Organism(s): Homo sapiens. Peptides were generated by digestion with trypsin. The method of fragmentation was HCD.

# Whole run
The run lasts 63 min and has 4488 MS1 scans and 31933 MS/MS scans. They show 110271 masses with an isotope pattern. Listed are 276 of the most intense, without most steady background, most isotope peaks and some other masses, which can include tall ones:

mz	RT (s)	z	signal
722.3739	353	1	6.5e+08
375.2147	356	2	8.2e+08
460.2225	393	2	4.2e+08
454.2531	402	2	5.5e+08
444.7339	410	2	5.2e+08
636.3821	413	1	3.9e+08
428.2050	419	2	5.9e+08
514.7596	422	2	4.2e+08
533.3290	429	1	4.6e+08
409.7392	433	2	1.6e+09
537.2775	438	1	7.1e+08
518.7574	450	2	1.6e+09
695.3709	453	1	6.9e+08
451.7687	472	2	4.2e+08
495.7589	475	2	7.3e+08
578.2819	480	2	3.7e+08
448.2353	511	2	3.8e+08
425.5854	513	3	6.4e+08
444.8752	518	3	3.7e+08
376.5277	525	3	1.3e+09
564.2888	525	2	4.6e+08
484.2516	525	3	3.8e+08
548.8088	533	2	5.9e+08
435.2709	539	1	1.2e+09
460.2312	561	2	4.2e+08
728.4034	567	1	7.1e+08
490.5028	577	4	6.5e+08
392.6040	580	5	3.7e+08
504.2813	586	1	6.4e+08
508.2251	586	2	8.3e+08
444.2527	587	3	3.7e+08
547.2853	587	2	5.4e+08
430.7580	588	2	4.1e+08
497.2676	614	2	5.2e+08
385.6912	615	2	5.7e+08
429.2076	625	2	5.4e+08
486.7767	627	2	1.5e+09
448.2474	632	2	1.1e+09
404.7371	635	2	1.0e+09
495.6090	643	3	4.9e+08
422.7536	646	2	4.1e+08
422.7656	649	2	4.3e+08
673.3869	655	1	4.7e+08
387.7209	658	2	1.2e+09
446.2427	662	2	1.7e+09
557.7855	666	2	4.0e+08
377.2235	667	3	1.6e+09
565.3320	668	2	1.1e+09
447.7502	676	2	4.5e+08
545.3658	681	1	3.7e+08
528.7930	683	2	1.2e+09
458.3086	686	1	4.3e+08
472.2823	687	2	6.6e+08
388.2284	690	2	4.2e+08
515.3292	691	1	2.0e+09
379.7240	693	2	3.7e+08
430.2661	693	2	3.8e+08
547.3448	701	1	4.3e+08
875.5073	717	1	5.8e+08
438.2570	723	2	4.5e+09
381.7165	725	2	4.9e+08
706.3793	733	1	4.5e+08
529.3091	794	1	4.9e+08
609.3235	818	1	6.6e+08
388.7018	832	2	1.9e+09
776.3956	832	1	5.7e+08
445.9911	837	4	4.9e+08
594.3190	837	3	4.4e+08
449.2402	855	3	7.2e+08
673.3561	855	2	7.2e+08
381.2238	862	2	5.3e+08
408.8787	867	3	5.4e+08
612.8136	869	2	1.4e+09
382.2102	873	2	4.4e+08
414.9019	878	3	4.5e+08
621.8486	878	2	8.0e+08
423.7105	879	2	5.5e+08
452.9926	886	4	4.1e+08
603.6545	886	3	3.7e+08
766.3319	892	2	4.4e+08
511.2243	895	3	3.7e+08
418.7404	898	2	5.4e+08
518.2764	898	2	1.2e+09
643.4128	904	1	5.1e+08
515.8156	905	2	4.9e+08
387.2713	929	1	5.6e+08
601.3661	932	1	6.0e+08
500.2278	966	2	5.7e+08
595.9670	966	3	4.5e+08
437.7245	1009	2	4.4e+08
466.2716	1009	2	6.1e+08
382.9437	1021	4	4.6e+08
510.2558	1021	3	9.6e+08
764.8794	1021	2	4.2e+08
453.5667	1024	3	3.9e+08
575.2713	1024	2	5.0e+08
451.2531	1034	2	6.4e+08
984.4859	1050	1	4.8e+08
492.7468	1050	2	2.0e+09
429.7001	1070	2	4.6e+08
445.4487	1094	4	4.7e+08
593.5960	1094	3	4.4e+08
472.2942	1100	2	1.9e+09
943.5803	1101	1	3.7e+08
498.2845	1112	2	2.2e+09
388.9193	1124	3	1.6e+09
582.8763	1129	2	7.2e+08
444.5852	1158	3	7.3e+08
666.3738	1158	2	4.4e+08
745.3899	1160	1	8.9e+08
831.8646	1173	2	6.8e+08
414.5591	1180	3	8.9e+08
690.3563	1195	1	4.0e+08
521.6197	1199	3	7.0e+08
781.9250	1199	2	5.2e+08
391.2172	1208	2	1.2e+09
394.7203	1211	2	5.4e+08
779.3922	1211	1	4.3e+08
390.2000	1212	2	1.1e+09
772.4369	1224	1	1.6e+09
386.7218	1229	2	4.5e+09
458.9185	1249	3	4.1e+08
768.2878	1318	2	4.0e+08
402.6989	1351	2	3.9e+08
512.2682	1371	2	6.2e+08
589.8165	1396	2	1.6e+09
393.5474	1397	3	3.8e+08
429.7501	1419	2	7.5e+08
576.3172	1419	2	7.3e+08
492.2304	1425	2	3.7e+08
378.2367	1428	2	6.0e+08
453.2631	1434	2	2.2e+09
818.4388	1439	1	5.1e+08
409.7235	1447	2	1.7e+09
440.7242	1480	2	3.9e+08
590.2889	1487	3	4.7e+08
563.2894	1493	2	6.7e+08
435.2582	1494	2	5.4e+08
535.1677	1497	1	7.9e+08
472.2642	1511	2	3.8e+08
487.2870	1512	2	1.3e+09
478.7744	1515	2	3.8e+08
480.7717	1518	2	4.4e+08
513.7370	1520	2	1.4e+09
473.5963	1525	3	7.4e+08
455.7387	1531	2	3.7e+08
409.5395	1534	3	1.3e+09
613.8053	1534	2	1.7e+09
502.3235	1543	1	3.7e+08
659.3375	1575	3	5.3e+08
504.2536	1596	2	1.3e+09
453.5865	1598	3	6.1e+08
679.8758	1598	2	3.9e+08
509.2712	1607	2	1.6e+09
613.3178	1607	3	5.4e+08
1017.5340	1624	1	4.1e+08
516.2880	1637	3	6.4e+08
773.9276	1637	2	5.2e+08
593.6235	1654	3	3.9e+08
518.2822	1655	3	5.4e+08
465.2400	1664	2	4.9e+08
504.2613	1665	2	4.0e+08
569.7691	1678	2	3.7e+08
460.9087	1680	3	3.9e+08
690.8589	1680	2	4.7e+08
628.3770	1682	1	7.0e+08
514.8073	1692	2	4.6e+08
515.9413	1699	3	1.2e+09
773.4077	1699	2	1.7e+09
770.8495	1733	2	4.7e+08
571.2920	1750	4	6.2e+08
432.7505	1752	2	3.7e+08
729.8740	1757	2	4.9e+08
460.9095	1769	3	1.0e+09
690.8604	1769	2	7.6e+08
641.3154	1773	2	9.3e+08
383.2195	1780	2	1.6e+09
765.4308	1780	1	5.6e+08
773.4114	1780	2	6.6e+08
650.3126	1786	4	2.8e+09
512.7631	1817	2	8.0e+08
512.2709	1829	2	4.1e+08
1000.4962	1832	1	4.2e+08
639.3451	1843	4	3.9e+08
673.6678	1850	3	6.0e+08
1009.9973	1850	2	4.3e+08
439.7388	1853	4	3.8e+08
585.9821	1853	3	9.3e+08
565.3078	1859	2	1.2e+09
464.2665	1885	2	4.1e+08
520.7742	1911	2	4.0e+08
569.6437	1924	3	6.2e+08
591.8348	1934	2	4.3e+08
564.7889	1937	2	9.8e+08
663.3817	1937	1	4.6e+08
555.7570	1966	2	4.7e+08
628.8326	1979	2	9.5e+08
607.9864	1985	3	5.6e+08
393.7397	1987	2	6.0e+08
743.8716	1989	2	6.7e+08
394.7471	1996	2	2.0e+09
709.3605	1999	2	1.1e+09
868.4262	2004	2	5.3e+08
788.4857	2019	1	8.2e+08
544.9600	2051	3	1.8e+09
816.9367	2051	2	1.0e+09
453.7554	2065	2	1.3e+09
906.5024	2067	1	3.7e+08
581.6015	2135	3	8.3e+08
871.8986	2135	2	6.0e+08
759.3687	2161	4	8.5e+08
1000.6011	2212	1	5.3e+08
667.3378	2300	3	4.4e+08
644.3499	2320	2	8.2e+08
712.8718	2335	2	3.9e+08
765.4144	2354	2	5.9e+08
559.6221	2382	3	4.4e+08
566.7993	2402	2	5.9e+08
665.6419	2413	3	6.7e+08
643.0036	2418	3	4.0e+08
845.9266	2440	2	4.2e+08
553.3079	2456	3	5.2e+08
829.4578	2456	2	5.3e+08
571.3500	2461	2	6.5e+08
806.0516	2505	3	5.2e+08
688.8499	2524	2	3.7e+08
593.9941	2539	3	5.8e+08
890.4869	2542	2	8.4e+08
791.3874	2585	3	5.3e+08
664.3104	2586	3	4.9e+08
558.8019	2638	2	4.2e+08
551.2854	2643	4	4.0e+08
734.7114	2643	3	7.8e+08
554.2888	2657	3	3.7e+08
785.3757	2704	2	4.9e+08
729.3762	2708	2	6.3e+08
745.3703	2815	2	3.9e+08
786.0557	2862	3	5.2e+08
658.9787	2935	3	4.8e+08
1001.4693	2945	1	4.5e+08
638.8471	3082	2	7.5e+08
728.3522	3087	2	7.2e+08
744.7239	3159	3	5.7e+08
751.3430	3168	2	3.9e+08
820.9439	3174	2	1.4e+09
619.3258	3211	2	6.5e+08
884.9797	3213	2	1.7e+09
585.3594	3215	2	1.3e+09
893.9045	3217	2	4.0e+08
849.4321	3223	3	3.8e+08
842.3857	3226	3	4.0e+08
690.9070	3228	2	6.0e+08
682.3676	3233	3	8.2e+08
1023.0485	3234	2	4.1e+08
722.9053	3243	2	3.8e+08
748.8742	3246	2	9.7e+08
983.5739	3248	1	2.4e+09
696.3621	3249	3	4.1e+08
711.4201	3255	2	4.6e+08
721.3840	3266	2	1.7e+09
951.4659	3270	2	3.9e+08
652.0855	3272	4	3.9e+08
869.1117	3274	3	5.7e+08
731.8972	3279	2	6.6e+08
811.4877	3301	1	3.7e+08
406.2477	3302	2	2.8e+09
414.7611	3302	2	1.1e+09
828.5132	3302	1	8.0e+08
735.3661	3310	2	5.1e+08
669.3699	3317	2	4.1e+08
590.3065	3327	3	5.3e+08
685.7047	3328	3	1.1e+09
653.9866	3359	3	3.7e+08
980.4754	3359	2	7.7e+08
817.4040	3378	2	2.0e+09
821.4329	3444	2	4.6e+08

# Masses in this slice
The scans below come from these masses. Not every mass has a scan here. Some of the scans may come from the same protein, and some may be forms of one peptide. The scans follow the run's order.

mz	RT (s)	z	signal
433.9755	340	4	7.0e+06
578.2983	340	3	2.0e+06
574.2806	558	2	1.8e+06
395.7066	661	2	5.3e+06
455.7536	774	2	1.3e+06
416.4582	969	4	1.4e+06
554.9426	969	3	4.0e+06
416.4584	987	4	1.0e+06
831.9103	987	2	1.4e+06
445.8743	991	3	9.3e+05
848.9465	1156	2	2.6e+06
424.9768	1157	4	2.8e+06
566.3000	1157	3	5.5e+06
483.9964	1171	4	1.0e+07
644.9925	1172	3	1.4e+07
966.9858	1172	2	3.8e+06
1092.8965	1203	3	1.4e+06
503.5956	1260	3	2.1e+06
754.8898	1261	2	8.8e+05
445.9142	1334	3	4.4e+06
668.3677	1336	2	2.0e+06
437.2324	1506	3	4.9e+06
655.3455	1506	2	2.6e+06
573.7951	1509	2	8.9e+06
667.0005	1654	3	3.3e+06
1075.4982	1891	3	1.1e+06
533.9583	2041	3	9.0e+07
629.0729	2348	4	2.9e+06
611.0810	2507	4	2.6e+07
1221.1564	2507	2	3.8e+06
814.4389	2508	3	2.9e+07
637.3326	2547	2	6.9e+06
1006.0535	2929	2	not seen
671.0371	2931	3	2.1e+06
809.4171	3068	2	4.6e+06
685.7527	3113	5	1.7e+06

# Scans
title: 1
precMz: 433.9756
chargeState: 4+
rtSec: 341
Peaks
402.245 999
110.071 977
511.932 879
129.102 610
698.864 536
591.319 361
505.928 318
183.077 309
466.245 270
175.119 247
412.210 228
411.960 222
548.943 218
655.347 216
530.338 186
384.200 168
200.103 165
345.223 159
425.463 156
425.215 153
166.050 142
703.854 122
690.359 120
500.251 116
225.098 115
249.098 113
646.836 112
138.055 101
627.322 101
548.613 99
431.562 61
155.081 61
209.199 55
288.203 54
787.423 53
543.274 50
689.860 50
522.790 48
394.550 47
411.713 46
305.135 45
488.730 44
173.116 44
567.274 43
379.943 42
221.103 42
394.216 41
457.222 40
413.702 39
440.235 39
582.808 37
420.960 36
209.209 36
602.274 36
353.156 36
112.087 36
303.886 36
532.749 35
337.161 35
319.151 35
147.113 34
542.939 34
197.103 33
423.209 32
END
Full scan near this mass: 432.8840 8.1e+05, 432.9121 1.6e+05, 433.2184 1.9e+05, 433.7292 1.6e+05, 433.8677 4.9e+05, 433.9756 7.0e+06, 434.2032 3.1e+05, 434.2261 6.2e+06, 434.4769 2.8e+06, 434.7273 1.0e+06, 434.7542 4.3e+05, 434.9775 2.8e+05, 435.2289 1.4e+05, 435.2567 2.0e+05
Suggested sequence: AQHSQHRTPC(cam)KGGIR
ID confidence: confident
Ions assigned:
mz,ion
110.071,imm. H
112.087,imm. R-17
173.116,y3(2+)
175.119,y1
183.077,b2-17
197.103,internal HS-28
200.103,b2
225.098,internal HS
288.203,y2
319.151,b3-18
337.161,b3
345.223,y3
353.156,internal QHS
384.200,y13(4+)
394.216,y7(2+)
394.550,y10(3+)
402.245,y4
423.209,b7(2+)
466.245,y12(3+)
511.932,y13(3+)
522.790,y9(2+)
530.338,y5
582.808,y10-17(2+)
591.319,y10(2+)
602.274,b10(2+)
646.836,y11-17(2+)
655.347,y11(2+)
689.860,y12-18(2+)
698.864,y12(2+)
787.423,y7

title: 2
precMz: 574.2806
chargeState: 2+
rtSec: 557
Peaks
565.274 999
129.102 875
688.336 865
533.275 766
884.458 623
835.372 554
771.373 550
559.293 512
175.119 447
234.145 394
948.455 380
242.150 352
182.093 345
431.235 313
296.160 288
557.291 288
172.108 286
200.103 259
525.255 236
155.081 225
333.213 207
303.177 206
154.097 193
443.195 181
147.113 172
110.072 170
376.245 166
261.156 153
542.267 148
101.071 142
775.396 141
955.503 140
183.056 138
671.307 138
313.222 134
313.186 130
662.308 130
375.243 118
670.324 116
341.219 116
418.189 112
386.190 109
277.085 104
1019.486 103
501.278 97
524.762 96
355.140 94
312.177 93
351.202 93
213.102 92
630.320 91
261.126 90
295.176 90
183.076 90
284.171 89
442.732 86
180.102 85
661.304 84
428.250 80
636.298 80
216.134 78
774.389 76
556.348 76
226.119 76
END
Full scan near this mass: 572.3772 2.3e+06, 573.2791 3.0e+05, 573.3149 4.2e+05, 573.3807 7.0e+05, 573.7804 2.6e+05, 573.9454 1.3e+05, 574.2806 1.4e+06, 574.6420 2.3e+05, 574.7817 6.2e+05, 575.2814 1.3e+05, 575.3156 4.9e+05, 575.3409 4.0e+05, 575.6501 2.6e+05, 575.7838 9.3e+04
Suggested sequence: QALM(ox)EQQQR
ID confidence: confident
Ions assigned:
mz,ion
101.071,a1
172.108,a2
175.119,y1
182.093,b2-18
183.076,b2-17
200.103,b2
261.126,internal LM(ox)
277.085,internal M(ox)E
295.176,b3-18
296.160,b3-17
303.177,y2
313.186,b3
386.190,y6-64(2+)
418.189,y6(2+)
431.235,y3
443.195,b4-17
542.267,y4-17
559.293,y4
565.274,precursor-18(2+)
670.324,y5-18
671.307,y5-17
688.336,y5
771.373,y6-64
835.372,y6
884.458,y7-64
948.455,y7
1019.486,y8

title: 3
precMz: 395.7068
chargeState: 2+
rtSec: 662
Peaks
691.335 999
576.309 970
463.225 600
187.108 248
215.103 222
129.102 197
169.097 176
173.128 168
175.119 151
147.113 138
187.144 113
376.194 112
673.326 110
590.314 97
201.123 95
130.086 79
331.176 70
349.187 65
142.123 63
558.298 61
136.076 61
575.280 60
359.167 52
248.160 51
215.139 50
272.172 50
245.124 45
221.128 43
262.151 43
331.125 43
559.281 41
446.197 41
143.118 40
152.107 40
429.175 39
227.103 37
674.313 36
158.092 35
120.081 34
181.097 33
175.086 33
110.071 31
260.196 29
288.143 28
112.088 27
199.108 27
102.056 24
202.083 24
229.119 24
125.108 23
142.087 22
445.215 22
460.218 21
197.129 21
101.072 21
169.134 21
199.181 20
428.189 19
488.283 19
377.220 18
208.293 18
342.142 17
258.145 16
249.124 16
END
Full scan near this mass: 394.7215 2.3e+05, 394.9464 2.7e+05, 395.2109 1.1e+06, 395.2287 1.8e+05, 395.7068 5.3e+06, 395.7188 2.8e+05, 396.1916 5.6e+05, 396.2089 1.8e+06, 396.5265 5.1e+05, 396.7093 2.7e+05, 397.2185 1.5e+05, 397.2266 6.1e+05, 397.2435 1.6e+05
Suggested sequence: VDLSNSR
ID confidence: confident
Ions assigned:
mz,ion
112.088,imm. R-17
158.092,y1-17
173.128,internal LS-28
175.119,y1
187.108,a2
201.123,internal LS
202.083,internal SN
215.103,b2
229.119,internal DL
245.124,y2-17
262.151,y2
359.167,y3-17
376.194,y3
445.215,y4-18
446.197,y4-17
463.225,y4
558.298,y5-18
559.281,y5-17
576.309,y5
673.326,y6-18
674.313,y6-17
691.335,y6

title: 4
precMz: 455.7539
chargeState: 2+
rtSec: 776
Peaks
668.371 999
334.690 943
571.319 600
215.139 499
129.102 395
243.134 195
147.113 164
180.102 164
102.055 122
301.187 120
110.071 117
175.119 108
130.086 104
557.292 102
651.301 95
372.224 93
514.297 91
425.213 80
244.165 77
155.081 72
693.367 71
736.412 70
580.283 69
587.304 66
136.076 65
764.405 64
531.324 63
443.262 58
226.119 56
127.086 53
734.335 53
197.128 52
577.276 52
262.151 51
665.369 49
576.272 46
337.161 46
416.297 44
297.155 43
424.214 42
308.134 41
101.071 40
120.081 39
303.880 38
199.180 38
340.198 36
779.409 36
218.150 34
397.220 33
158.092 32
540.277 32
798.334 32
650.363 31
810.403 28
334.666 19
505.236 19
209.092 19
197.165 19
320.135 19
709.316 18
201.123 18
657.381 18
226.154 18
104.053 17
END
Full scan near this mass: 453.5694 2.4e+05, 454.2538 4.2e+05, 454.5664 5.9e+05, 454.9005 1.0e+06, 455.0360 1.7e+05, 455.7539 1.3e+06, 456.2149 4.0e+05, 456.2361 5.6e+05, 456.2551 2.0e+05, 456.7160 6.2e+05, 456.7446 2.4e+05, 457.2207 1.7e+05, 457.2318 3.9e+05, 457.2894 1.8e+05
Suggested sequence: LEPGAAAGPK
ID confidence: confident
Ions assigned:
mz,ion
102.055,imm. E
127.086,internal PG-28
129.102,y1-18
130.086,y1-17
147.113,y1
155.081,internal PG
215.139,a2
226.119,internal PGA
226.154,y2-18
243.134,b2
244.165,y2
297.155,internal PGAA
301.187,y3
334.690,y8(2+)
372.224,y4
425.213,internal PGAAAG
443.262,y5
514.297,y6
571.319,y7
668.371,y8
779.409,y9-18

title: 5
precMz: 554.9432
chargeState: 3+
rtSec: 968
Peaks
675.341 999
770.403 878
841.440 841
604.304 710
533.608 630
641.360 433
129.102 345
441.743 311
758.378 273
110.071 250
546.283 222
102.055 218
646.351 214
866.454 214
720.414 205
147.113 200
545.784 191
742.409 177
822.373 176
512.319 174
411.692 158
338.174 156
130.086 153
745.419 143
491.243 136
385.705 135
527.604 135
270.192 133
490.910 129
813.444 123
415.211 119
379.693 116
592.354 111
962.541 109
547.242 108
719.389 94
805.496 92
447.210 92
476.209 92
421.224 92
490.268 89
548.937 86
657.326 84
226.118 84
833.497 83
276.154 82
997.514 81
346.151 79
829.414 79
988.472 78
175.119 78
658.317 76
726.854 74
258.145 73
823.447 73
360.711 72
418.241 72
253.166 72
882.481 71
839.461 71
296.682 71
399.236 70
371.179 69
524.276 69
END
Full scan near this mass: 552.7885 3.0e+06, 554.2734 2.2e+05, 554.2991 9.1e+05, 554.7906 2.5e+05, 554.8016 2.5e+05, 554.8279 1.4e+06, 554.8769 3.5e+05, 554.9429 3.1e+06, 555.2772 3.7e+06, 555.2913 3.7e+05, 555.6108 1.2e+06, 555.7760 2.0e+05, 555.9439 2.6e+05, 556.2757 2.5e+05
Suggested sequence: IRELEEAM(ox)AGERDK
ID confidence: confident
Ions assigned:
mz,ion
102.055,imm. E
129.102,y1-18
130.086,y1-17
147.113,y1
253.166,b2-17
270.192,b2
338.174,y6(2+)
379.693,y7-64(2+)
385.705,b6(2+)
399.236,b3
411.692,y7(2+)
415.211,y8-64(2+)
418.241,y3
421.224,b7(2+)
447.210,y8(2+)
512.319,b4
533.608,precursor-64(3+)
548.937,precursor-18(3+)
604.304,y5
641.360,b5
657.326,y6-18
658.317,y6-17
675.341,y6
758.378,y7-64
770.403,b6
813.444,a7
822.373,y7
829.414,y8-64
841.440,b7
988.472,b8
Probable second peptide in the scan: RLPPQQIEK/2 at m/z 554.83, with y2 276.154, b5 592.354, b6 720.414, y6 742.409, b7 833.497, y7 839.461, b8 962.541

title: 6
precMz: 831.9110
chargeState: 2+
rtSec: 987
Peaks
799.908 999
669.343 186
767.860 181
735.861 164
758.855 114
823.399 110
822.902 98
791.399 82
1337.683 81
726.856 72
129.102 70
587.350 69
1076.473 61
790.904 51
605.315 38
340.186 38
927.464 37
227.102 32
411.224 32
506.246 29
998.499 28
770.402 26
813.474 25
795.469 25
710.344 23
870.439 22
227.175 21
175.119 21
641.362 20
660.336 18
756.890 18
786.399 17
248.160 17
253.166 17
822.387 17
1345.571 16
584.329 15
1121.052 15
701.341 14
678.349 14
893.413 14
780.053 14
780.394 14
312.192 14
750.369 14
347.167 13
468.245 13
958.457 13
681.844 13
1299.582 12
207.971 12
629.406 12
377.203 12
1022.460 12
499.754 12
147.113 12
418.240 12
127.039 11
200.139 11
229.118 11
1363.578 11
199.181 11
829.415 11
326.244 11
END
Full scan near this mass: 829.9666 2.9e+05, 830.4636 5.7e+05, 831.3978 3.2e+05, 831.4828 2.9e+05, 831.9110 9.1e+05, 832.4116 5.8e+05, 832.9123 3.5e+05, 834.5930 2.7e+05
The same neutral mass as scan 5, in a different charge state and at about the same time. Shared peaks include scan 5's b5, b6, y1 and y3.
Suggested sequence: IRELEEAM(ox)AGERDK
ID confidence: fairly confident
Ions assigned:
mz,ion
129.102,y1-18
147.113,y1
253.166,b2-17
418.240,y3
641.362,b5
701.341,b12(2+)
758.855,b13(2+)
770.402,b6
799.908,precursor-64(2+)
822.902,precursor-18(2+)
823.399,precursor-17(2+)
829.415,y8-64
893.413,y8
958.457,y9-64
1022.460,y9
1337.683,b12-64

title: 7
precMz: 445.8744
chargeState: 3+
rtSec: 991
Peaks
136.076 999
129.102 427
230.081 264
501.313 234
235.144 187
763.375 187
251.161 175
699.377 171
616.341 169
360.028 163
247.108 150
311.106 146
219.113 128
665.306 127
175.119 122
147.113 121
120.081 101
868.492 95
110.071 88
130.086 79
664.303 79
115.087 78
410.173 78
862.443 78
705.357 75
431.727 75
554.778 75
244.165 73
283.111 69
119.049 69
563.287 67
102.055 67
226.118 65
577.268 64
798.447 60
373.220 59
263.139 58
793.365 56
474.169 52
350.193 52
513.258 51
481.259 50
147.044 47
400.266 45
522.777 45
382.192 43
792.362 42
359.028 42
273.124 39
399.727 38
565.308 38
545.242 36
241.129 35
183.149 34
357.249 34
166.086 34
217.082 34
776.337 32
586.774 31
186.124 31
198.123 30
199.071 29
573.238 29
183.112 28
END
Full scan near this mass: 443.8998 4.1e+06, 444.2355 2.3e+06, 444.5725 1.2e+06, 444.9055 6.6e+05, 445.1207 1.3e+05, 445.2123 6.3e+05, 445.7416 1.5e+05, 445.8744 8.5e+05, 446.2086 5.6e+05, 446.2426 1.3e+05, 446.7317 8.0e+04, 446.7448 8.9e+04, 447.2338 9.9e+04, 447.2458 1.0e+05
Suggested sequence: YM(ox)YVM(ox)DTRPK
ID confidence: confident
Ions assigned:
mz,ion
129.102,y1-18
130.086,y1-17
136.076,imm. Y
147.113,y1
199.071,internal DT-18
217.082,internal DT
235.144,internal YV-28
244.165,y2
247.108,b2-64
251.161,y4(2+)
263.139,internal YV
283.111,a2
311.106,b2
350.193,y6-64(2+)
382.192,y6(2+)
399.727,y7-64(2+)
400.266,y3
410.173,b3-64
431.727,y7(2+)
474.169,b3
481.259,y8-64(2+)
501.313,y4
513.258,y8(2+)
545.242,a4
554.778,y9-64(2+)
573.238,b4
586.774,y9(2+)
616.341,y5
699.377,y6-64
763.375,y6
798.447,y7-64
862.443,y7

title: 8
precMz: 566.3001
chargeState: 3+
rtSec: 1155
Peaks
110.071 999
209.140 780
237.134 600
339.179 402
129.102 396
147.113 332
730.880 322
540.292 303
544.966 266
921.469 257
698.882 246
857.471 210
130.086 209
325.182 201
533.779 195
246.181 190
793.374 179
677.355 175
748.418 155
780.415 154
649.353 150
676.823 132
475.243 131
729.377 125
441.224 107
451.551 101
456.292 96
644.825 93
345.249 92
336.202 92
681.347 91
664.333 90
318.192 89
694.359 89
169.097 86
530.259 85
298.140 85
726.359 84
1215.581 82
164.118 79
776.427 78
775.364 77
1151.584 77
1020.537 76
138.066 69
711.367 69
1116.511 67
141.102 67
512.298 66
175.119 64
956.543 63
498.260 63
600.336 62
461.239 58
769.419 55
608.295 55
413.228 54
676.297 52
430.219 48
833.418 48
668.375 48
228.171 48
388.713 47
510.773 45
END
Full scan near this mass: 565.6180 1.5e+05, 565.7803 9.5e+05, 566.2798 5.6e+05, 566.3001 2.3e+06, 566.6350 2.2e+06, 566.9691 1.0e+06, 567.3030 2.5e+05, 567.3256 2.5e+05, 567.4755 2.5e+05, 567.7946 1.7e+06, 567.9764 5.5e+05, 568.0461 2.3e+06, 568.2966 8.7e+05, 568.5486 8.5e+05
Suggested sequence: HVVFGHVKEGM(ox)DVVK
ID confidence: confident
Ions assigned:
mz,ion
110.071,imm. H
129.102,y1-18
130.086,y1-17
147.113,y1
209.140,a2
228.171,y2-18
237.134,b2
246.181,y2
318.192,b3-18
336.202,b3
339.179,b6(2+)
345.249,y3
388.713,b7(2+)
441.224,internal VFGH
461.239,y8(2+)
510.773,y9(2+)
512.298,a5
540.292,b5
544.966,precursor-64(3+)
600.336,y6-64
649.353,a6
664.333,y6
676.823,b12(2+)
677.355,b6
681.347,y12(2+)
698.882,y13-64(2+)
726.359,b13(2+)
729.377,y7-64
730.880,y13(2+)
748.418,y14-64(2+)
775.364,y7-18
776.427,b7
780.415,y14(2+)
793.374,y7
857.471,y8-64
921.469,y8
956.543,y9-64
1020.537,y9

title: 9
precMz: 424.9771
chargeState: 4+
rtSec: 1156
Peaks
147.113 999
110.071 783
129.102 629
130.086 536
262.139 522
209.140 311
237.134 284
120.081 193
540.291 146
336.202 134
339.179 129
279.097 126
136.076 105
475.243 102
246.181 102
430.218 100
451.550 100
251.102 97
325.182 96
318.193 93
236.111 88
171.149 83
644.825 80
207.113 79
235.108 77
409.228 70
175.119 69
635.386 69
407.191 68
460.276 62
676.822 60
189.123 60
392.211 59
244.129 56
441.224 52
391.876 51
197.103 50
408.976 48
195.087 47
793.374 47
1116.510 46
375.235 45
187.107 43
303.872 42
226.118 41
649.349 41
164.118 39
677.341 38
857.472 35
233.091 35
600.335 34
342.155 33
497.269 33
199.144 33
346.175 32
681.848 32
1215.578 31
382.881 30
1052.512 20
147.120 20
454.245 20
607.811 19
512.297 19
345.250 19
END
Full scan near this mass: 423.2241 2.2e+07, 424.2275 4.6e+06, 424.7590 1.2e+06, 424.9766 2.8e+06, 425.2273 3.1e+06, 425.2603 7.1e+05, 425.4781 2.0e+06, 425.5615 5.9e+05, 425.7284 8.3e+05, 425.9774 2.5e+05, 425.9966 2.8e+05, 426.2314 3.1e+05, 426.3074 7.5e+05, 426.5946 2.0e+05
The same neutral mass as scan 8, in a different charge state and at about the same time. The peaks in common include scan 8's b3, b5, b6(2+), b12(2+), y1, y2, y3 and y7.
Suggested sequence: HVVFGHVKEGM(ox)DVVK
ID confidence: confident
Ions assigned:
mz,ion
110.071,imm. H
120.081,imm. F
129.102,y1-18
130.086,y1-17
147.113,y1
171.149,internal VV-28
195.087,internal GH
199.144,internal VV
209.140,a2
237.134,b2
246.181,y2
318.193,b3-18
336.202,b3
339.179,b6(2+)
342.155,internal FGH
345.250,y3
408.976,precursor-64(4+)
409.228,precursor-64(4+) isotope
441.224,internal VFGH
451.550,b12(3+)
460.276,y4
512.297,a5
540.291,b5
600.335,y6-64
607.811,y11(2+)
676.822,b12(2+)
793.374,y7
857.472,y8-64

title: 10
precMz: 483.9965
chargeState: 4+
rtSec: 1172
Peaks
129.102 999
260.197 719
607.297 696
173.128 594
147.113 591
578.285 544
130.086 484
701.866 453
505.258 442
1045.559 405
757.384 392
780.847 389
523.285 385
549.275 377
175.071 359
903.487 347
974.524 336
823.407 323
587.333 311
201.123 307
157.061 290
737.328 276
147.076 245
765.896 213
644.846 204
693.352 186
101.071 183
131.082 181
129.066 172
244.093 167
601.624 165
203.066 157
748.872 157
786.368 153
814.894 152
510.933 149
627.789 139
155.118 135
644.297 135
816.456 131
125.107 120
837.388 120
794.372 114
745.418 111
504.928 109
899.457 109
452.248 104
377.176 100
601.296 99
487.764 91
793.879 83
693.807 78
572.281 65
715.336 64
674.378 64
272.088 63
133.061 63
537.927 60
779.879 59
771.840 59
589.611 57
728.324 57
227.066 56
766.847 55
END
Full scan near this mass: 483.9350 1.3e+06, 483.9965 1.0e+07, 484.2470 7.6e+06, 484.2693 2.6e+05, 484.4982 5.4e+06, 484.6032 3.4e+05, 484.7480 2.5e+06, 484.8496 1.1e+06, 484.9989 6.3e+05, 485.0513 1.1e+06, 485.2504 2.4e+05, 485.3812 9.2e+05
Suggested sequence: LSSDQNDKAASAAREELK
ID confidence: confident
Ions assigned:
mz,ion
101.071,imm. Q
129.102,y1-18
130.086,y1-17
147.076,internal SS-28
147.113,y1
157.061,internal SS-18
173.128,a2
175.071,internal SS
201.123,b2
203.066,internal SD
244.093,internal DQ
260.197,y2
452.248,y8(2+)
487.764,y9(2+)
510.933,y14(3+)
523.285,y10(2+)
549.275,y15(3+)
578.285,y16(3+)
587.333,y11(2+)
607.297,y17(3+)
644.846,y12(2+)
674.378,y5
693.352,y13-17(2+)
701.866,y13(2+)
745.418,y6
757.384,y14-17(2+)
765.896,y14(2+)
814.894,y15-17(2+)
816.456,y7
823.407,y15(2+)
837.388,b16(2+)
903.487,y8
974.524,y9
1045.559,y10

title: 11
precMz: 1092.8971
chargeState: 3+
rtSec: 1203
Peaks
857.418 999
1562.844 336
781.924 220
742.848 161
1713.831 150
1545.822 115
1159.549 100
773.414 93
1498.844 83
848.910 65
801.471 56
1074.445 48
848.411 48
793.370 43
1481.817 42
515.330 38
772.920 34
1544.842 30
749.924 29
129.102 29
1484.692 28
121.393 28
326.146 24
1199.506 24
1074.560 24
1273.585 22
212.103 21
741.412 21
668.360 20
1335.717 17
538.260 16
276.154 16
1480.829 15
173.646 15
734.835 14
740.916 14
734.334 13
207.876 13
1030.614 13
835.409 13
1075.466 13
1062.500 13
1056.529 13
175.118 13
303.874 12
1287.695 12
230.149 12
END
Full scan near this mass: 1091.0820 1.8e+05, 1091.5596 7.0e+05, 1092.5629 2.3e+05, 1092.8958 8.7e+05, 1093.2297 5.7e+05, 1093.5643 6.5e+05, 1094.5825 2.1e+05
Suggested sequence: no reliable match

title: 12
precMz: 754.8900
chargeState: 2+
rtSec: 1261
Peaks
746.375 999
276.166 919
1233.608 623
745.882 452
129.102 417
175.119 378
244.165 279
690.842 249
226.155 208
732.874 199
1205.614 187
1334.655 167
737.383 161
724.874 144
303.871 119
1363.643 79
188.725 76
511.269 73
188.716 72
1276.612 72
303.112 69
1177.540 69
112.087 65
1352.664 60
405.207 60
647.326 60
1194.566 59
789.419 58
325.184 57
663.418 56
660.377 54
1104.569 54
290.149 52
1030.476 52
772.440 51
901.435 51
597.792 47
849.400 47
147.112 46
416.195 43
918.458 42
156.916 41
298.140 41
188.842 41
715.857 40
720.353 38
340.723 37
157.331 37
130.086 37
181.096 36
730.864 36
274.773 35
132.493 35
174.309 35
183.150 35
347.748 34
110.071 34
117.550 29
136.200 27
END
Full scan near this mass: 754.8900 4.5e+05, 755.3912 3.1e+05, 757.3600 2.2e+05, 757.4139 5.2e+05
Suggested sequence: KSVFEEEVRETR
ID confidence: confident
Ions assigned:
mz,ion
112.087,imm. R-17
175.119,y1
276.166,y2
405.207,y3
416.195,b7-18(2+)
597.792,y9(2+)
647.326,y10(2+)
660.377,y5
690.842,y11(2+)
720.353,b6
745.882,precursor-18(2+)
746.375,precursor-17(2+)
789.419,y6
849.400,b7
901.435,y7-17
918.458,y7
1030.476,y8-17
1104.569,b9
1177.540,y9-17
1194.566,y9
1205.614,a10
1233.608,b10
1276.612,y10-17
1334.655,b11
1363.643,y11-17

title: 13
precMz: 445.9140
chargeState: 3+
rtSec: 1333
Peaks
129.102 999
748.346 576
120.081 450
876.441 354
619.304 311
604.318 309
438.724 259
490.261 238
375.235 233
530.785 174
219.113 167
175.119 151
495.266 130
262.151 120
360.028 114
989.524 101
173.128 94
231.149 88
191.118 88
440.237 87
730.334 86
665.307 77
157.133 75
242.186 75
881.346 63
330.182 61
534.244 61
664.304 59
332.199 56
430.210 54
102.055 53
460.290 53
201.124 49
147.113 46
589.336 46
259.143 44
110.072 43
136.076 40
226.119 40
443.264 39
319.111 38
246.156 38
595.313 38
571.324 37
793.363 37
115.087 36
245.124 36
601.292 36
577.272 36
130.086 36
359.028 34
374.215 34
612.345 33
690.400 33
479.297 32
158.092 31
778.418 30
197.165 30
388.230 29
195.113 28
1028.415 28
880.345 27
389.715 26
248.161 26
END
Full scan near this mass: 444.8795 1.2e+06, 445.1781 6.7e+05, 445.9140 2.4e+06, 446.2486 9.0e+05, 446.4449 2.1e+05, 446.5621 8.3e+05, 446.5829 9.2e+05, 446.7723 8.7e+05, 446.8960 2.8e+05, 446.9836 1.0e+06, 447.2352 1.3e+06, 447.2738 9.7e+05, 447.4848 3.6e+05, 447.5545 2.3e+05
Suggested sequence: KFALKEEDISR
ID confidence: confident
Ions assigned:
mz,ion
102.055,imm. E
120.081,imm. F
158.092,y1-17
173.128,internal IS-28
175.119,y1
191.118,internal FA-28
201.124,internal IS
219.113,internal FA
242.186,internal LK
245.124,y2-17
259.143,b2-17
262.151,y2
330.182,b3-17
332.199,internal FAL
375.235,y3
430.210,y7-17(2+)
438.724,y7(2+)
440.237,precursor-17(3+)
443.264,b4-17
460.290,b4
490.261,y4
495.266,y8(2+)
530.785,y9(2+)
595.313,y10-18(2+)
601.292,y5-18
604.318,y10(2+)
619.304,y5
730.334,y6-18
748.346,y6
876.441,y7
989.524,y8

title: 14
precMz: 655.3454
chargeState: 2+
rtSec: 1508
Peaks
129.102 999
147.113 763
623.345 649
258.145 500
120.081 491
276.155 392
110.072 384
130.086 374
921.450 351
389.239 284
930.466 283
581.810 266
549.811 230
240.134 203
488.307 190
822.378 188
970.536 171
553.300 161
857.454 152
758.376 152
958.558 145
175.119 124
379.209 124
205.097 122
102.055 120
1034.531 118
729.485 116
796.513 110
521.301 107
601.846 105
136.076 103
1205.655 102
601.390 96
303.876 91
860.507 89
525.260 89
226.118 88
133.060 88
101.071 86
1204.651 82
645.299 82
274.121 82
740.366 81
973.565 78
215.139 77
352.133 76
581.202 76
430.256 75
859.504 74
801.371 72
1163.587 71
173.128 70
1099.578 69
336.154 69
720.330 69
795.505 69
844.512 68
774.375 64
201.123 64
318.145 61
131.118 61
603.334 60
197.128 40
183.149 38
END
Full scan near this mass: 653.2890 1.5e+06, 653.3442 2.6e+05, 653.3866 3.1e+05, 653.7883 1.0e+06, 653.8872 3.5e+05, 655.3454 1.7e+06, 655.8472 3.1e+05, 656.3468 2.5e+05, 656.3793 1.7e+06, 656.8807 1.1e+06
Suggested sequence: FGM(ox)NDKIVIEK
ID confidence: confident
Ions assigned:
mz,ion
102.055,imm. E
120.081,imm. F
129.102,y1-18
130.086,y1-17
147.113,y1
205.097,b2
258.145,y2-18
276.155,y2
352.133,b3
389.239,y3
488.307,y4
521.301,y9-64(2+)
549.811,y10-64(2+)
553.300,y9(2+)
581.202,b5
581.810,y10(2+)
601.390,y5
623.345,precursor-64(2+)
645.299,b6-64
729.485,y6
822.378,b7
844.512,y7
857.454,b8-64
921.450,b8
958.558,y8
970.536,b9-64
1034.531,b9
1099.578,b10-64

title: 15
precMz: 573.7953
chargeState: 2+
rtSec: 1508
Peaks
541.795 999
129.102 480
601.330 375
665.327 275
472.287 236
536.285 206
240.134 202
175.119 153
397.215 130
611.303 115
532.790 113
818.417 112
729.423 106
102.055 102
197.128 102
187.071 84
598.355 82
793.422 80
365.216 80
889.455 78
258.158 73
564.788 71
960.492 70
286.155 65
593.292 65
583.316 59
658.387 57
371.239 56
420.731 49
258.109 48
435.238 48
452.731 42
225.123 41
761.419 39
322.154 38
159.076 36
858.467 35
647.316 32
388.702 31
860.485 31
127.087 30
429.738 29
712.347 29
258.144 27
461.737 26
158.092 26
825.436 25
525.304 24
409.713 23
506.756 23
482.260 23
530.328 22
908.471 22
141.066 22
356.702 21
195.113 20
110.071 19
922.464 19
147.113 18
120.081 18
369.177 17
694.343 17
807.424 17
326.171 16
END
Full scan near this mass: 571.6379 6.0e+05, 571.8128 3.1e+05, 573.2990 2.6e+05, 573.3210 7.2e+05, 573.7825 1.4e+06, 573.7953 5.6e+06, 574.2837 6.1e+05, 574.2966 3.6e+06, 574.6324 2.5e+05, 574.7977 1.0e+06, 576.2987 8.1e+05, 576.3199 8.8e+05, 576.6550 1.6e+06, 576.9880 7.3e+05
Suggested sequence: (pyro)-QLEKETLM(ox)R
ID confidence: confident
Ions assigned:
mz,ion
102.055,imm. E
158.092,y1-17
175.119,y1
197.128,a2
225.123,b2
258.158,y2-64
322.154,y2
326.171,a3
365.216,y6-64(2+)
371.239,y3-64
388.702,y6-17(2+)
397.215,y6(2+)
429.738,y7-64(2+)
435.238,y3
452.731,y7-18(2+)
461.737,y7(2+)
472.287,y4-64
482.260,b4
536.285,y4
541.795,precursor-64(2+)
564.788,precursor-18(2+)
593.292,b5-18
601.330,y5-64
611.303,b5
647.316,y5-18
665.327,y5
694.343,b6-18
712.347,b6
729.423,y6-64
793.422,y6
807.424,b7-18
825.436,b7
858.467,y7-64
908.471,b8-64
922.464,y7
Probable second peptide in the scan: GEAAC(cam)QELLR/2 at m/z 573.78, with b2 187.071, b3 258.109, y4 530.328, y5 658.387, y6 818.417, y7 889.455, y8 960.492

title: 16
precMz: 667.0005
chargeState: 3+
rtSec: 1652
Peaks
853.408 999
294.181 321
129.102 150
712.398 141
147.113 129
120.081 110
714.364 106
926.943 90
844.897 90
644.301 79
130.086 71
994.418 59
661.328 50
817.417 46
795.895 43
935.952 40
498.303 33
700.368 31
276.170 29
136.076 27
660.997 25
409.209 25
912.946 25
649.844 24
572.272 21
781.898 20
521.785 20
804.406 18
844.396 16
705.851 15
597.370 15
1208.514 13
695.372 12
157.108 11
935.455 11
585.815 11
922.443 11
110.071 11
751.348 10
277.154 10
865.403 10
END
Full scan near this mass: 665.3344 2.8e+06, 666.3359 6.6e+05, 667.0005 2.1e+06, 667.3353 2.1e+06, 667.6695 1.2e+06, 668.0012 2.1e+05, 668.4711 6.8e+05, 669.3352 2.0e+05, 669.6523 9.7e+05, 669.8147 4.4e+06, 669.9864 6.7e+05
Suggested sequence: RLVEVDSSRQQEYDFK
ID confidence: confident
Ions assigned:
mz,ion
120.081,imm. F
129.102,y1-18
130.086,y1-17
136.076,imm. Y
147.113,y1
276.170,y2-18
277.154,y2-17
294.181,y2
409.209,y3
498.303,b4
521.785,b9(2+)
572.272,y4
585.815,b10(2+)
597.370,b5
644.301,y10(2+)
649.844,b11(2+)
660.997,precursor-18(3+)
661.328,precursor-17(3+)
695.372,b6-17
705.851,b12-17(2+)
712.398,b6
714.364,b12(2+)
751.348,y12(2+)
795.895,b13(2+)
844.396,b14-18(2+)
844.897,b14-17(2+)
853.408,b14(2+)
865.403,y14(2+)
912.946,y15-18(2+)
926.943,b15(2+)

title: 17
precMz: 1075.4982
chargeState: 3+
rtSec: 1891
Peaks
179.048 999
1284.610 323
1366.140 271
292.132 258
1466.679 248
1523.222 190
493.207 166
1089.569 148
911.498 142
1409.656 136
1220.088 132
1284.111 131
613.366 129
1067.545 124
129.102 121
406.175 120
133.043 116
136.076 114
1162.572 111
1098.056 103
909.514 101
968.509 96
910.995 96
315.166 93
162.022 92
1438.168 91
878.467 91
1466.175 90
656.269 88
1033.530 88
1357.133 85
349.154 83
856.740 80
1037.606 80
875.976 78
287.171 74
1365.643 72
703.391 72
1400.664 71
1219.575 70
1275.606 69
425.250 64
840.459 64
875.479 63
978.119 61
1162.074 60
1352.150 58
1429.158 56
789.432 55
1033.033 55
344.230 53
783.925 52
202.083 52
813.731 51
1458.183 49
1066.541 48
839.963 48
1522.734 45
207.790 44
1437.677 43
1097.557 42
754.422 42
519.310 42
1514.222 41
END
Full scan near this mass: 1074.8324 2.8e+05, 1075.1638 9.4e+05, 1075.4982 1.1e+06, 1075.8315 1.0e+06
Suggested sequence: KKSPATPQAKPDGVTATAADEEEDEYSGGLC(cam) at M+2
ID confidence: confident
Ions assigned:
mz,ion
129.102,b2(2+)
133.043,imm. C(cam)
136.076,imm. Y
179.048,y1
202.083,internal SGG
292.132,y2
315.166,internal ATAA
344.230,b3
349.154,y3
406.175,y4
425.250,internal PQAK
493.207,y5
519.310,b10(2+)
613.366,b6
656.269,y6
703.391,b14(2+)
789.432,b16(2+)
839.963,b17(2+)
840.459,b17(2+) isotope
875.479,b18(2+)
875.976,b18(2+) isotope
909.514,b9
910.995,b19(2+)
911.498,b19(2+) isotope
968.509,b20(2+)
1033.033,b21(2+)
1033.530,b21(2+) isotope
1037.606,b10
1097.557,b22(2+)
1098.056,b22(2+) isotope
1162.074,b23(2+)
1162.572,b23(2+) isotope
1275.606,b25-17(2+)
1284.111,b25(2+)
1284.610,b25(2+) isotope
1357.133,b26-17(2+)
1365.643,b26(2+)
1366.140,b26(2+) isotope
1429.158,b28-17(2+)
1437.677,b28(2+)
1438.168,b28(2+) isotope
1466.175,b29(2+)
1466.679,b29(2+) isotope

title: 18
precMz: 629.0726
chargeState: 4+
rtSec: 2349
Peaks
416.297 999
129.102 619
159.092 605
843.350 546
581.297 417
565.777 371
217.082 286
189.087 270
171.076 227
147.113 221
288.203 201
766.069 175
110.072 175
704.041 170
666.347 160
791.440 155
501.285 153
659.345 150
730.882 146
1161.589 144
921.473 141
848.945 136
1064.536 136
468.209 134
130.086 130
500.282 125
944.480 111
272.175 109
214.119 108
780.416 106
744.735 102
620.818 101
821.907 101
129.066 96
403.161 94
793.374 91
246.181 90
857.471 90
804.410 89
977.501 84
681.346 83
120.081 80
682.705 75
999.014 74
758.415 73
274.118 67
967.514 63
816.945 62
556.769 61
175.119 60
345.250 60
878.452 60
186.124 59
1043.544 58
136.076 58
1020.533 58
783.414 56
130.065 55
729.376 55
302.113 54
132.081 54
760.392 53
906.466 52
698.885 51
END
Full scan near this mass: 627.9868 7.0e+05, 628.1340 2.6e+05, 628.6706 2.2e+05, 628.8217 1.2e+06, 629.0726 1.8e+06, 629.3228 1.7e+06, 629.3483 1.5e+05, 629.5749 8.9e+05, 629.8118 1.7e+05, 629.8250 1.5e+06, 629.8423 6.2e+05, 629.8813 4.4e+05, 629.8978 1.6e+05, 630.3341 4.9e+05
Suggested sequence: TDWLDGKHVVFGHVKEGM(ox)DVVK at M+1
ID confidence: confident
Ions assigned:
mz,ion
110.072,imm. H
120.081,imm. F
129.102,y1-18
130.086,y1-17
147.113,y1
159.092,imm. W
189.087,a2
217.082,b2
246.181,y2
345.250,y3
403.161,b3
666.347,y18(3+)
681.346,y12(2+)
698.885,y13-64(2+)
704.041,y19(3+)
729.376,y7-64
730.882,y13(2+)
766.069,y20(3+)
780.416,y14(2+)
793.374,y7
804.410,y21(3+)
816.945,y15-64(2+)
848.945,y15(2+)
857.471,y8-64
921.473,y8
944.480,b17-18(2+)
999.014,y18(2+)
1020.533,y9

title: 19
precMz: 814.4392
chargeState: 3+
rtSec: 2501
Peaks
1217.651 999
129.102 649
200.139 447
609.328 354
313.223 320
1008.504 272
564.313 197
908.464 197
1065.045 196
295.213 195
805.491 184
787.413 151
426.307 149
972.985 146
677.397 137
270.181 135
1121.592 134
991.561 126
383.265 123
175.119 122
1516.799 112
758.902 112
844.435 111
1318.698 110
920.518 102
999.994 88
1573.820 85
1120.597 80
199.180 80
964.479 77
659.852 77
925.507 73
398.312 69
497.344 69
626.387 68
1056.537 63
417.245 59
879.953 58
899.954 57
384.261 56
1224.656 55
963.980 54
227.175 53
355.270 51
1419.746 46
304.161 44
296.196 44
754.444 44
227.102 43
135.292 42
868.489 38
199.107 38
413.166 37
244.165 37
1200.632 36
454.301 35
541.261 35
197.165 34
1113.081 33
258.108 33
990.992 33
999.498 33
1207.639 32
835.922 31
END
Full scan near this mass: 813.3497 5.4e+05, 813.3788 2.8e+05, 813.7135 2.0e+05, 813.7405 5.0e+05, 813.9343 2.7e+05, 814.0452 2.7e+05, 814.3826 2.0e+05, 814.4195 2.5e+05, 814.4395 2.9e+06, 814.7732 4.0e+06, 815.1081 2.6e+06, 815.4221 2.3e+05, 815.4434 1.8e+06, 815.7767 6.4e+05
Suggested sequence: AKIIAEGANGPTTPEADKIFLER
ID confidence: confident
Ions assigned:
mz,ion
175.119,y1
199.107,internal PT
199.180,internal II-28
200.139,b2
227.102,internal PE
227.175,internal II
258.108,internal AEG
295.213,b3-18
296.196,b3-17
304.161,y2
313.223,b3
355.270,internal KII
398.312,a4
413.166,internal PEAD
417.245,y3
426.307,b4
497.344,b5
541.261,internal PEADK
564.313,y4
609.328,y10(2+)
626.387,b6
659.852,y11(2+)
677.397,y5
754.444,b8
758.902,y13(2+)
787.413,y14(2+)
805.491,y6
835.922,y15-17(2+)
844.435,y15(2+)
868.489,b9
879.953,y16(2+)
899.954,y17-17(2+)
908.464,y17(2+)
920.518,y7
925.507,b10
963.980,y18-18(2+)
964.479,y18-17(2+)
972.985,y18(2+)
991.561,y8
999.498,y19-18(2+)
999.994,y19-17(2+)
1008.504,y19(2+)
1056.537,y20-17(2+)
1065.045,y20(2+)
1113.081,y21-17(2+)
1120.597,y9
1121.592,y21(2+)
1200.632,y10-17
1207.639,b13-17
1217.651,y10
1224.656,b13
1318.698,y11
1419.746,y12
1516.799,y13
1573.820,y14

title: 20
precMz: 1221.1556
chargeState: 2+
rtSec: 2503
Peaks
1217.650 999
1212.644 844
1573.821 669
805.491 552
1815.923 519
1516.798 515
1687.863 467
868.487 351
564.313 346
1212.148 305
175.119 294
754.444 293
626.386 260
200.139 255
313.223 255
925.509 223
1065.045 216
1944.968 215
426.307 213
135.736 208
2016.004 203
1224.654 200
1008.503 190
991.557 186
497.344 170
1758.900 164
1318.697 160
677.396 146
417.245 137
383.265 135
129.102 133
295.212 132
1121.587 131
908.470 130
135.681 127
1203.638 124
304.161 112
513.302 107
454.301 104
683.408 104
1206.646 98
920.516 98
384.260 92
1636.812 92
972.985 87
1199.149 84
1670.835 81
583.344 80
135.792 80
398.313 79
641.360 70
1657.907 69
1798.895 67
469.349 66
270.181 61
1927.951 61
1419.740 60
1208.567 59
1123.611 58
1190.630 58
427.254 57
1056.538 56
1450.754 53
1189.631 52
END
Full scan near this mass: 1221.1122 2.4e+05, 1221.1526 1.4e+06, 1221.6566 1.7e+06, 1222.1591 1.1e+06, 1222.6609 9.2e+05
The same neutral mass as scan 19, in a different charge state and at about the same time. Recurring here: that scan's y12, y13, y14, y17(2+), y18(2+), y19(2+), y20(2+) and y21(2+).
Suggested sequence: AKIIAEGANGPTTPEADKIFLER
ID confidence: confident
Ions assigned:
mz,ion
175.119,y1
200.139,b2
295.212,b3-18
304.161,y2
313.223,b3
398.313,a4
417.245,y3
426.307,b4
427.254,internal IIAE
469.349,a5
497.344,b5
564.313,y4
626.386,b6
677.396,y5
683.408,b7
754.444,b8
805.491,y6
868.487,b9
908.470,y17(2+)
920.516,y7
925.509,b10
972.985,y18(2+)
991.557,y8
1008.503,y19(2+)
1056.538,y20-17(2+)
1065.045,y20(2+)
1121.587,y21(2+)
1123.611,b12
1206.646,b13-18
1212.148,precursor-18(2+)
1212.644,precursor-17(2+)
1217.650,y10
1224.654,b13
1318.697,y11
1419.740,y12
1450.754,b15
1516.798,y13
1573.821,y14
1636.812,b17
1670.835,y15-17
1687.863,y15
1758.900,y16
1798.895,y17-17
1815.923,y17
1927.951,y18-17
1944.968,y18
2016.004,y19

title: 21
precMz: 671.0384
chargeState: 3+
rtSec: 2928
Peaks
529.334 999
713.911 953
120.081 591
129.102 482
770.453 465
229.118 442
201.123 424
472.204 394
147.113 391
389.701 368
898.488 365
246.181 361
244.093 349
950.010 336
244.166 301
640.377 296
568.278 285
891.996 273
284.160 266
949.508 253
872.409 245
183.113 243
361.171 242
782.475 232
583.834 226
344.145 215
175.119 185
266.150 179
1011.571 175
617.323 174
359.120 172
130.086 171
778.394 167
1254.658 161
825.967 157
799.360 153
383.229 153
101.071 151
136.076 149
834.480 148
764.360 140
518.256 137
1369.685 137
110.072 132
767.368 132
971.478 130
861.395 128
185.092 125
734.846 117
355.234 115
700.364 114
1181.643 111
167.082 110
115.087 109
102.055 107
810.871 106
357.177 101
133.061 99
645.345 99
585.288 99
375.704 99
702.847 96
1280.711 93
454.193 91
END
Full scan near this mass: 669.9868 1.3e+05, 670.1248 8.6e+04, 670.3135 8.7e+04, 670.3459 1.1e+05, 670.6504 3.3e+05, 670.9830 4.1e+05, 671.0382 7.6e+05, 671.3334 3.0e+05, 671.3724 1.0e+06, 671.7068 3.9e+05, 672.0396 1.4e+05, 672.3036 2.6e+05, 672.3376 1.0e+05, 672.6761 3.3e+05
Suggested sequence: LDDQIFLNRNPGVPSVVK
ID confidence: confident
Ions assigned:
mz,ion
101.071,imm. Q
120.081,imm. F
129.102,y1-18
130.086,y1-17
147.113,y1
167.082,internal PS-18
185.092,internal PS
201.123,a2
229.118,b2
244.093,internal DQ
246.181,y2
266.150,internal VPS-18
284.160,internal VPS
344.145,b3
357.177,internal DQI
359.120,internal DDQ
383.229,y8-17(2+)
454.193,b4-18
472.204,b4
529.334,y5
583.834,y11(2+)
585.288,b5
640.377,y12(2+)
713.911,y13(2+)
770.453,y14(2+)
782.475,y8
825.967,y15-17(2+)
834.480,y15(2+)
891.996,y16(2+)
949.508,y17(2+)
950.010,y17(2+) isotope

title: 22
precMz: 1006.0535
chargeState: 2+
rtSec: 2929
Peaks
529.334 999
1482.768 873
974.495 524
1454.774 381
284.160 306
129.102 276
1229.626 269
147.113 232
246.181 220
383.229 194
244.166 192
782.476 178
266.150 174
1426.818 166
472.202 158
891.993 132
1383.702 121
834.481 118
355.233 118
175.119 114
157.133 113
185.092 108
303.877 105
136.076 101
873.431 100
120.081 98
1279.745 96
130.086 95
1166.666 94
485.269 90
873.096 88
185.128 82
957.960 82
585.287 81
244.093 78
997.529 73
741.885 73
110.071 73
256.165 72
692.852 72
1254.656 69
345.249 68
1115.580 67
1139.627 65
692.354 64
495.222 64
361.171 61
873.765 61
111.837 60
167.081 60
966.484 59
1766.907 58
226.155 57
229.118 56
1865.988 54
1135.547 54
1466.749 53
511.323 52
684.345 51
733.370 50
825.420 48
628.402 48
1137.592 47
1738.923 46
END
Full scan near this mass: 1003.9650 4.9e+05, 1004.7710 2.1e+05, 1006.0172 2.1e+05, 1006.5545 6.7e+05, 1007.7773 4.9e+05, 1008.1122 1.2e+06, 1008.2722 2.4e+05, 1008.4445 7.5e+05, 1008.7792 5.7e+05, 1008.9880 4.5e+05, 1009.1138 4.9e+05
Same neutral mass as scan 21, in a different charge state and at about the same time. Recurring here: that scan's b4, b5, y1, y2, y5, y8, y15(2+) and y16(2+).
Suggested sequence: LDDQIFLNRNPGVPSVVK
ID confidence: confident
Ions assigned:
mz,ion
120.081,imm. F
129.102,y1-18
130.086,y1-17
147.113,y1
167.081,internal PS-18
185.092,internal PS
229.118,b2
244.093,internal DQ
246.181,y2
266.150,internal VPS-18
284.160,internal VPS
345.249,y3
383.229,internal VPSV
472.202,b4
511.323,y5-18
529.334,y5
585.287,b5
628.402,y6
692.354,b12(2+)
692.852,b12(2+) isotope
733.370,b13-17(2+)
741.885,b13(2+)
782.476,y8
825.420,b15-17(2+)
834.481,y15(2+)
891.993,y16(2+)
997.529,precursor-17(2+)
1115.580,b9
1166.666,y11
1229.626,b10
1279.745,y12
1383.702,b12
1426.818,y13
1454.774,a13
1482.768,b13

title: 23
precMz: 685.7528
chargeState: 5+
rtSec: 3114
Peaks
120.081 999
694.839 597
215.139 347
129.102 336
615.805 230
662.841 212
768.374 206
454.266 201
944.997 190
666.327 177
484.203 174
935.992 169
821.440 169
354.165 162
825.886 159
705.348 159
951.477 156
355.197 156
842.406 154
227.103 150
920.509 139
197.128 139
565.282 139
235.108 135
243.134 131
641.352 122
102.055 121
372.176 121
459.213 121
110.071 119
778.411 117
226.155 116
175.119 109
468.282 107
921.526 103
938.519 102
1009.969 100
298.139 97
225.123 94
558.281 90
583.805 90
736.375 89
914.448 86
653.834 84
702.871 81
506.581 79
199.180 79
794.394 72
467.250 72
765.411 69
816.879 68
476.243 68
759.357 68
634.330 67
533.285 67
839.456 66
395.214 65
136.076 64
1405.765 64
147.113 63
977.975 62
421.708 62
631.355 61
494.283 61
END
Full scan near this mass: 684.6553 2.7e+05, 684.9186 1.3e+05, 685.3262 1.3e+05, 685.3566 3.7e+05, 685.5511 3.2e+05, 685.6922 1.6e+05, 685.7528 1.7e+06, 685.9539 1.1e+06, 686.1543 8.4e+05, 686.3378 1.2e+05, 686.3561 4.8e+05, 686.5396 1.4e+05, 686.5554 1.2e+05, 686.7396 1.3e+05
Suggested sequence: EIELPKEVPEKLPEAADFGTTSSLHFVHM(ox)R at M+1
ID confidence: fairly confident
Ions assigned:
mz,ion
102.055,a1
110.071,imm. H
120.081,imm. F
175.119,y1
197.128,internal VP
215.139,a2
225.123,b2-18
226.155,internal PK
227.103,internal PE
243.134,b2
298.139,internal PEA
354.165,b3-18
355.197,internal PKE
372.176,b3
395.214,y3-64
421.708,y6(2+)
454.266,internal PKEV
459.213,y3
467.250,b4-18
468.282,internal ELPK
484.203,internal PEAAD
494.283,y4-64
533.285,y9-64(2+)
558.281,y4
565.282,y9(2+)
583.805,y10-64(2+)
615.805,y10(2+)
634.330,y11-64(2+)
641.352,y5-64
662.841,y12-64(2+)
666.327,y11(2+)
694.839,y12(2+)
705.348,y5
736.375,y13-64(2+)
768.374,y13(2+)
778.411,y6-64
816.879,y14-18(2+)
821.440,b7-18
825.886,y14(2+)
839.456,b7
842.406,y6
920.509,b8-18
935.992,b17-18(2+)
938.519,b8
944.997,b17(2+)
977.975,y18-64(2+)
1009.969,y18(2+)

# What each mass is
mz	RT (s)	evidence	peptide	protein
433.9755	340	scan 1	AQHSQHRTPC(cam)KGGIR	GLUD1 (or a close relative)
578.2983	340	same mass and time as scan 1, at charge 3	AQHSQHRTPC(cam)KGGIR	GLUD1 (or a close relative)
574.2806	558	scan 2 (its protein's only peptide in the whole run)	QALM(ox)EQQQR	ITSN2 (rests on one peptide)
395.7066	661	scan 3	VDLSNSR	KIF13A
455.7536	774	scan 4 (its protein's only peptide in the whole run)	LEPGAAAGPK	PITPNM2 (rests on one peptide)
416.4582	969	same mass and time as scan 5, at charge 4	IRELEEAM(ox)AGERDK	LMNB2
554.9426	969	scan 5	IRELEEAM(ox)AGERDK	LMNB2
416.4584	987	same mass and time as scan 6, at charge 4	IRELEEAM(ox)AGERDK	LMNB2
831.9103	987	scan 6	IRELEEAM(ox)AGERDK	LMNB2
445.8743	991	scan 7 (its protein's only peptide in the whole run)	YM(ox)YVM(ox)DTRPK	MTMR6 (rests on one peptide)
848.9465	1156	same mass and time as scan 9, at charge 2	HVVFGHVKEGM(ox)DVVK	PPIF
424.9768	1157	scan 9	HVVFGHVKEGM(ox)DVVK	PPIF
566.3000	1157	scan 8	HVVFGHVKEGM(ox)DVVK	PPIF
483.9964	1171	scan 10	LSSDQNDKAASAAREELK	LMNB2
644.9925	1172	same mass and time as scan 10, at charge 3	LSSDQNDKAASAAREELK	LMNB2
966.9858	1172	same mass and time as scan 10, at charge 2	LSSDQNDKAASAAREELK	LMNB2
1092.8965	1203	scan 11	unknown	-
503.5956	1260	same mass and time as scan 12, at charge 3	KSVFEEEVRETR	LMNB2
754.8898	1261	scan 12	KSVFEEEVRETR	LMNB2
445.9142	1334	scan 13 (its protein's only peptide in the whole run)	KFALKEEDISR	MTFR1L (rests on one peptide)
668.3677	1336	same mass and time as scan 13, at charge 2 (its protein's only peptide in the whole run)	KFALKEEDISR	MTFR1L (rests on one peptide)
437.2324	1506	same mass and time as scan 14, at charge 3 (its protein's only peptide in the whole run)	FGM(ox)NDKIVIEK	AP2M1 (rests on one peptide)
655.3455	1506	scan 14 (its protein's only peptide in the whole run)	FGM(ox)NDKIVIEK	AP2M1 (rests on one peptide)
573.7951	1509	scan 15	(pyro)-QLEKETLM(ox)R	LMNB2
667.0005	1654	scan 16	RLVEVDSSRQQEYDFK	LMNB2
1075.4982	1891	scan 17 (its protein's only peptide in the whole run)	KKSPATPQAKPDGVTATAADEEEDEYSGGLC(cam) at M+2	NAPG (rests on one peptide)
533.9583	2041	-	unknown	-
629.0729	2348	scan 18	TDWLDGKHVVFGHVKEGM(ox)DVVK at M+1	PPIF
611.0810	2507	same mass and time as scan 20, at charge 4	AKIIAEGANGPTTPEADKIFLER	GLUD1 (or a close relative)
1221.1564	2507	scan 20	AKIIAEGANGPTTPEADKIFLER	GLUD1 (or a close relative)
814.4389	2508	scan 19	AKIIAEGANGPTTPEADKIFLER	GLUD1 (or a close relative)
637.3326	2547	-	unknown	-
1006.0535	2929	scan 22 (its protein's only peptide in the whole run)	LDDQIFLNRNPGVPSVVK	RPTOR (rests on one peptide)
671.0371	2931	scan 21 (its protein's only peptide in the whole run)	LDDQIFLNRNPGVPSVVK	RPTOR (rests on one peptide)
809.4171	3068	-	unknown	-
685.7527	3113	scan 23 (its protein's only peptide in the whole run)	EIELPKEVPEKLPEAADFGTTSSLHFVHM(ox)R at M+1	GRSF1 (rests on one peptide)

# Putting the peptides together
- Scans 1, 19 and 20: 2 peptides of Glutamate dehydrogenase 1, mitochondrial (GLUD1, P00367). These scans cover residues 137-151 and 398-420 of its 558 residues. Each could also come from a close relative.
- Scans 5, 6, 10, 12, 15 and 16: 5 peptides of Lamin-B2 (LMNB2, Q03252). These scans cover residues 197-205, 223-234, 240-255, 291-308 and 335-348 of its 620 residues.
- Scans 8, 9 and 18: 2 peptides of Peptidyl-prolyl cis-trans isomerase F, mitochondrial (PPIF, P30405). These scans cover residues 161-182 of its 207 residues.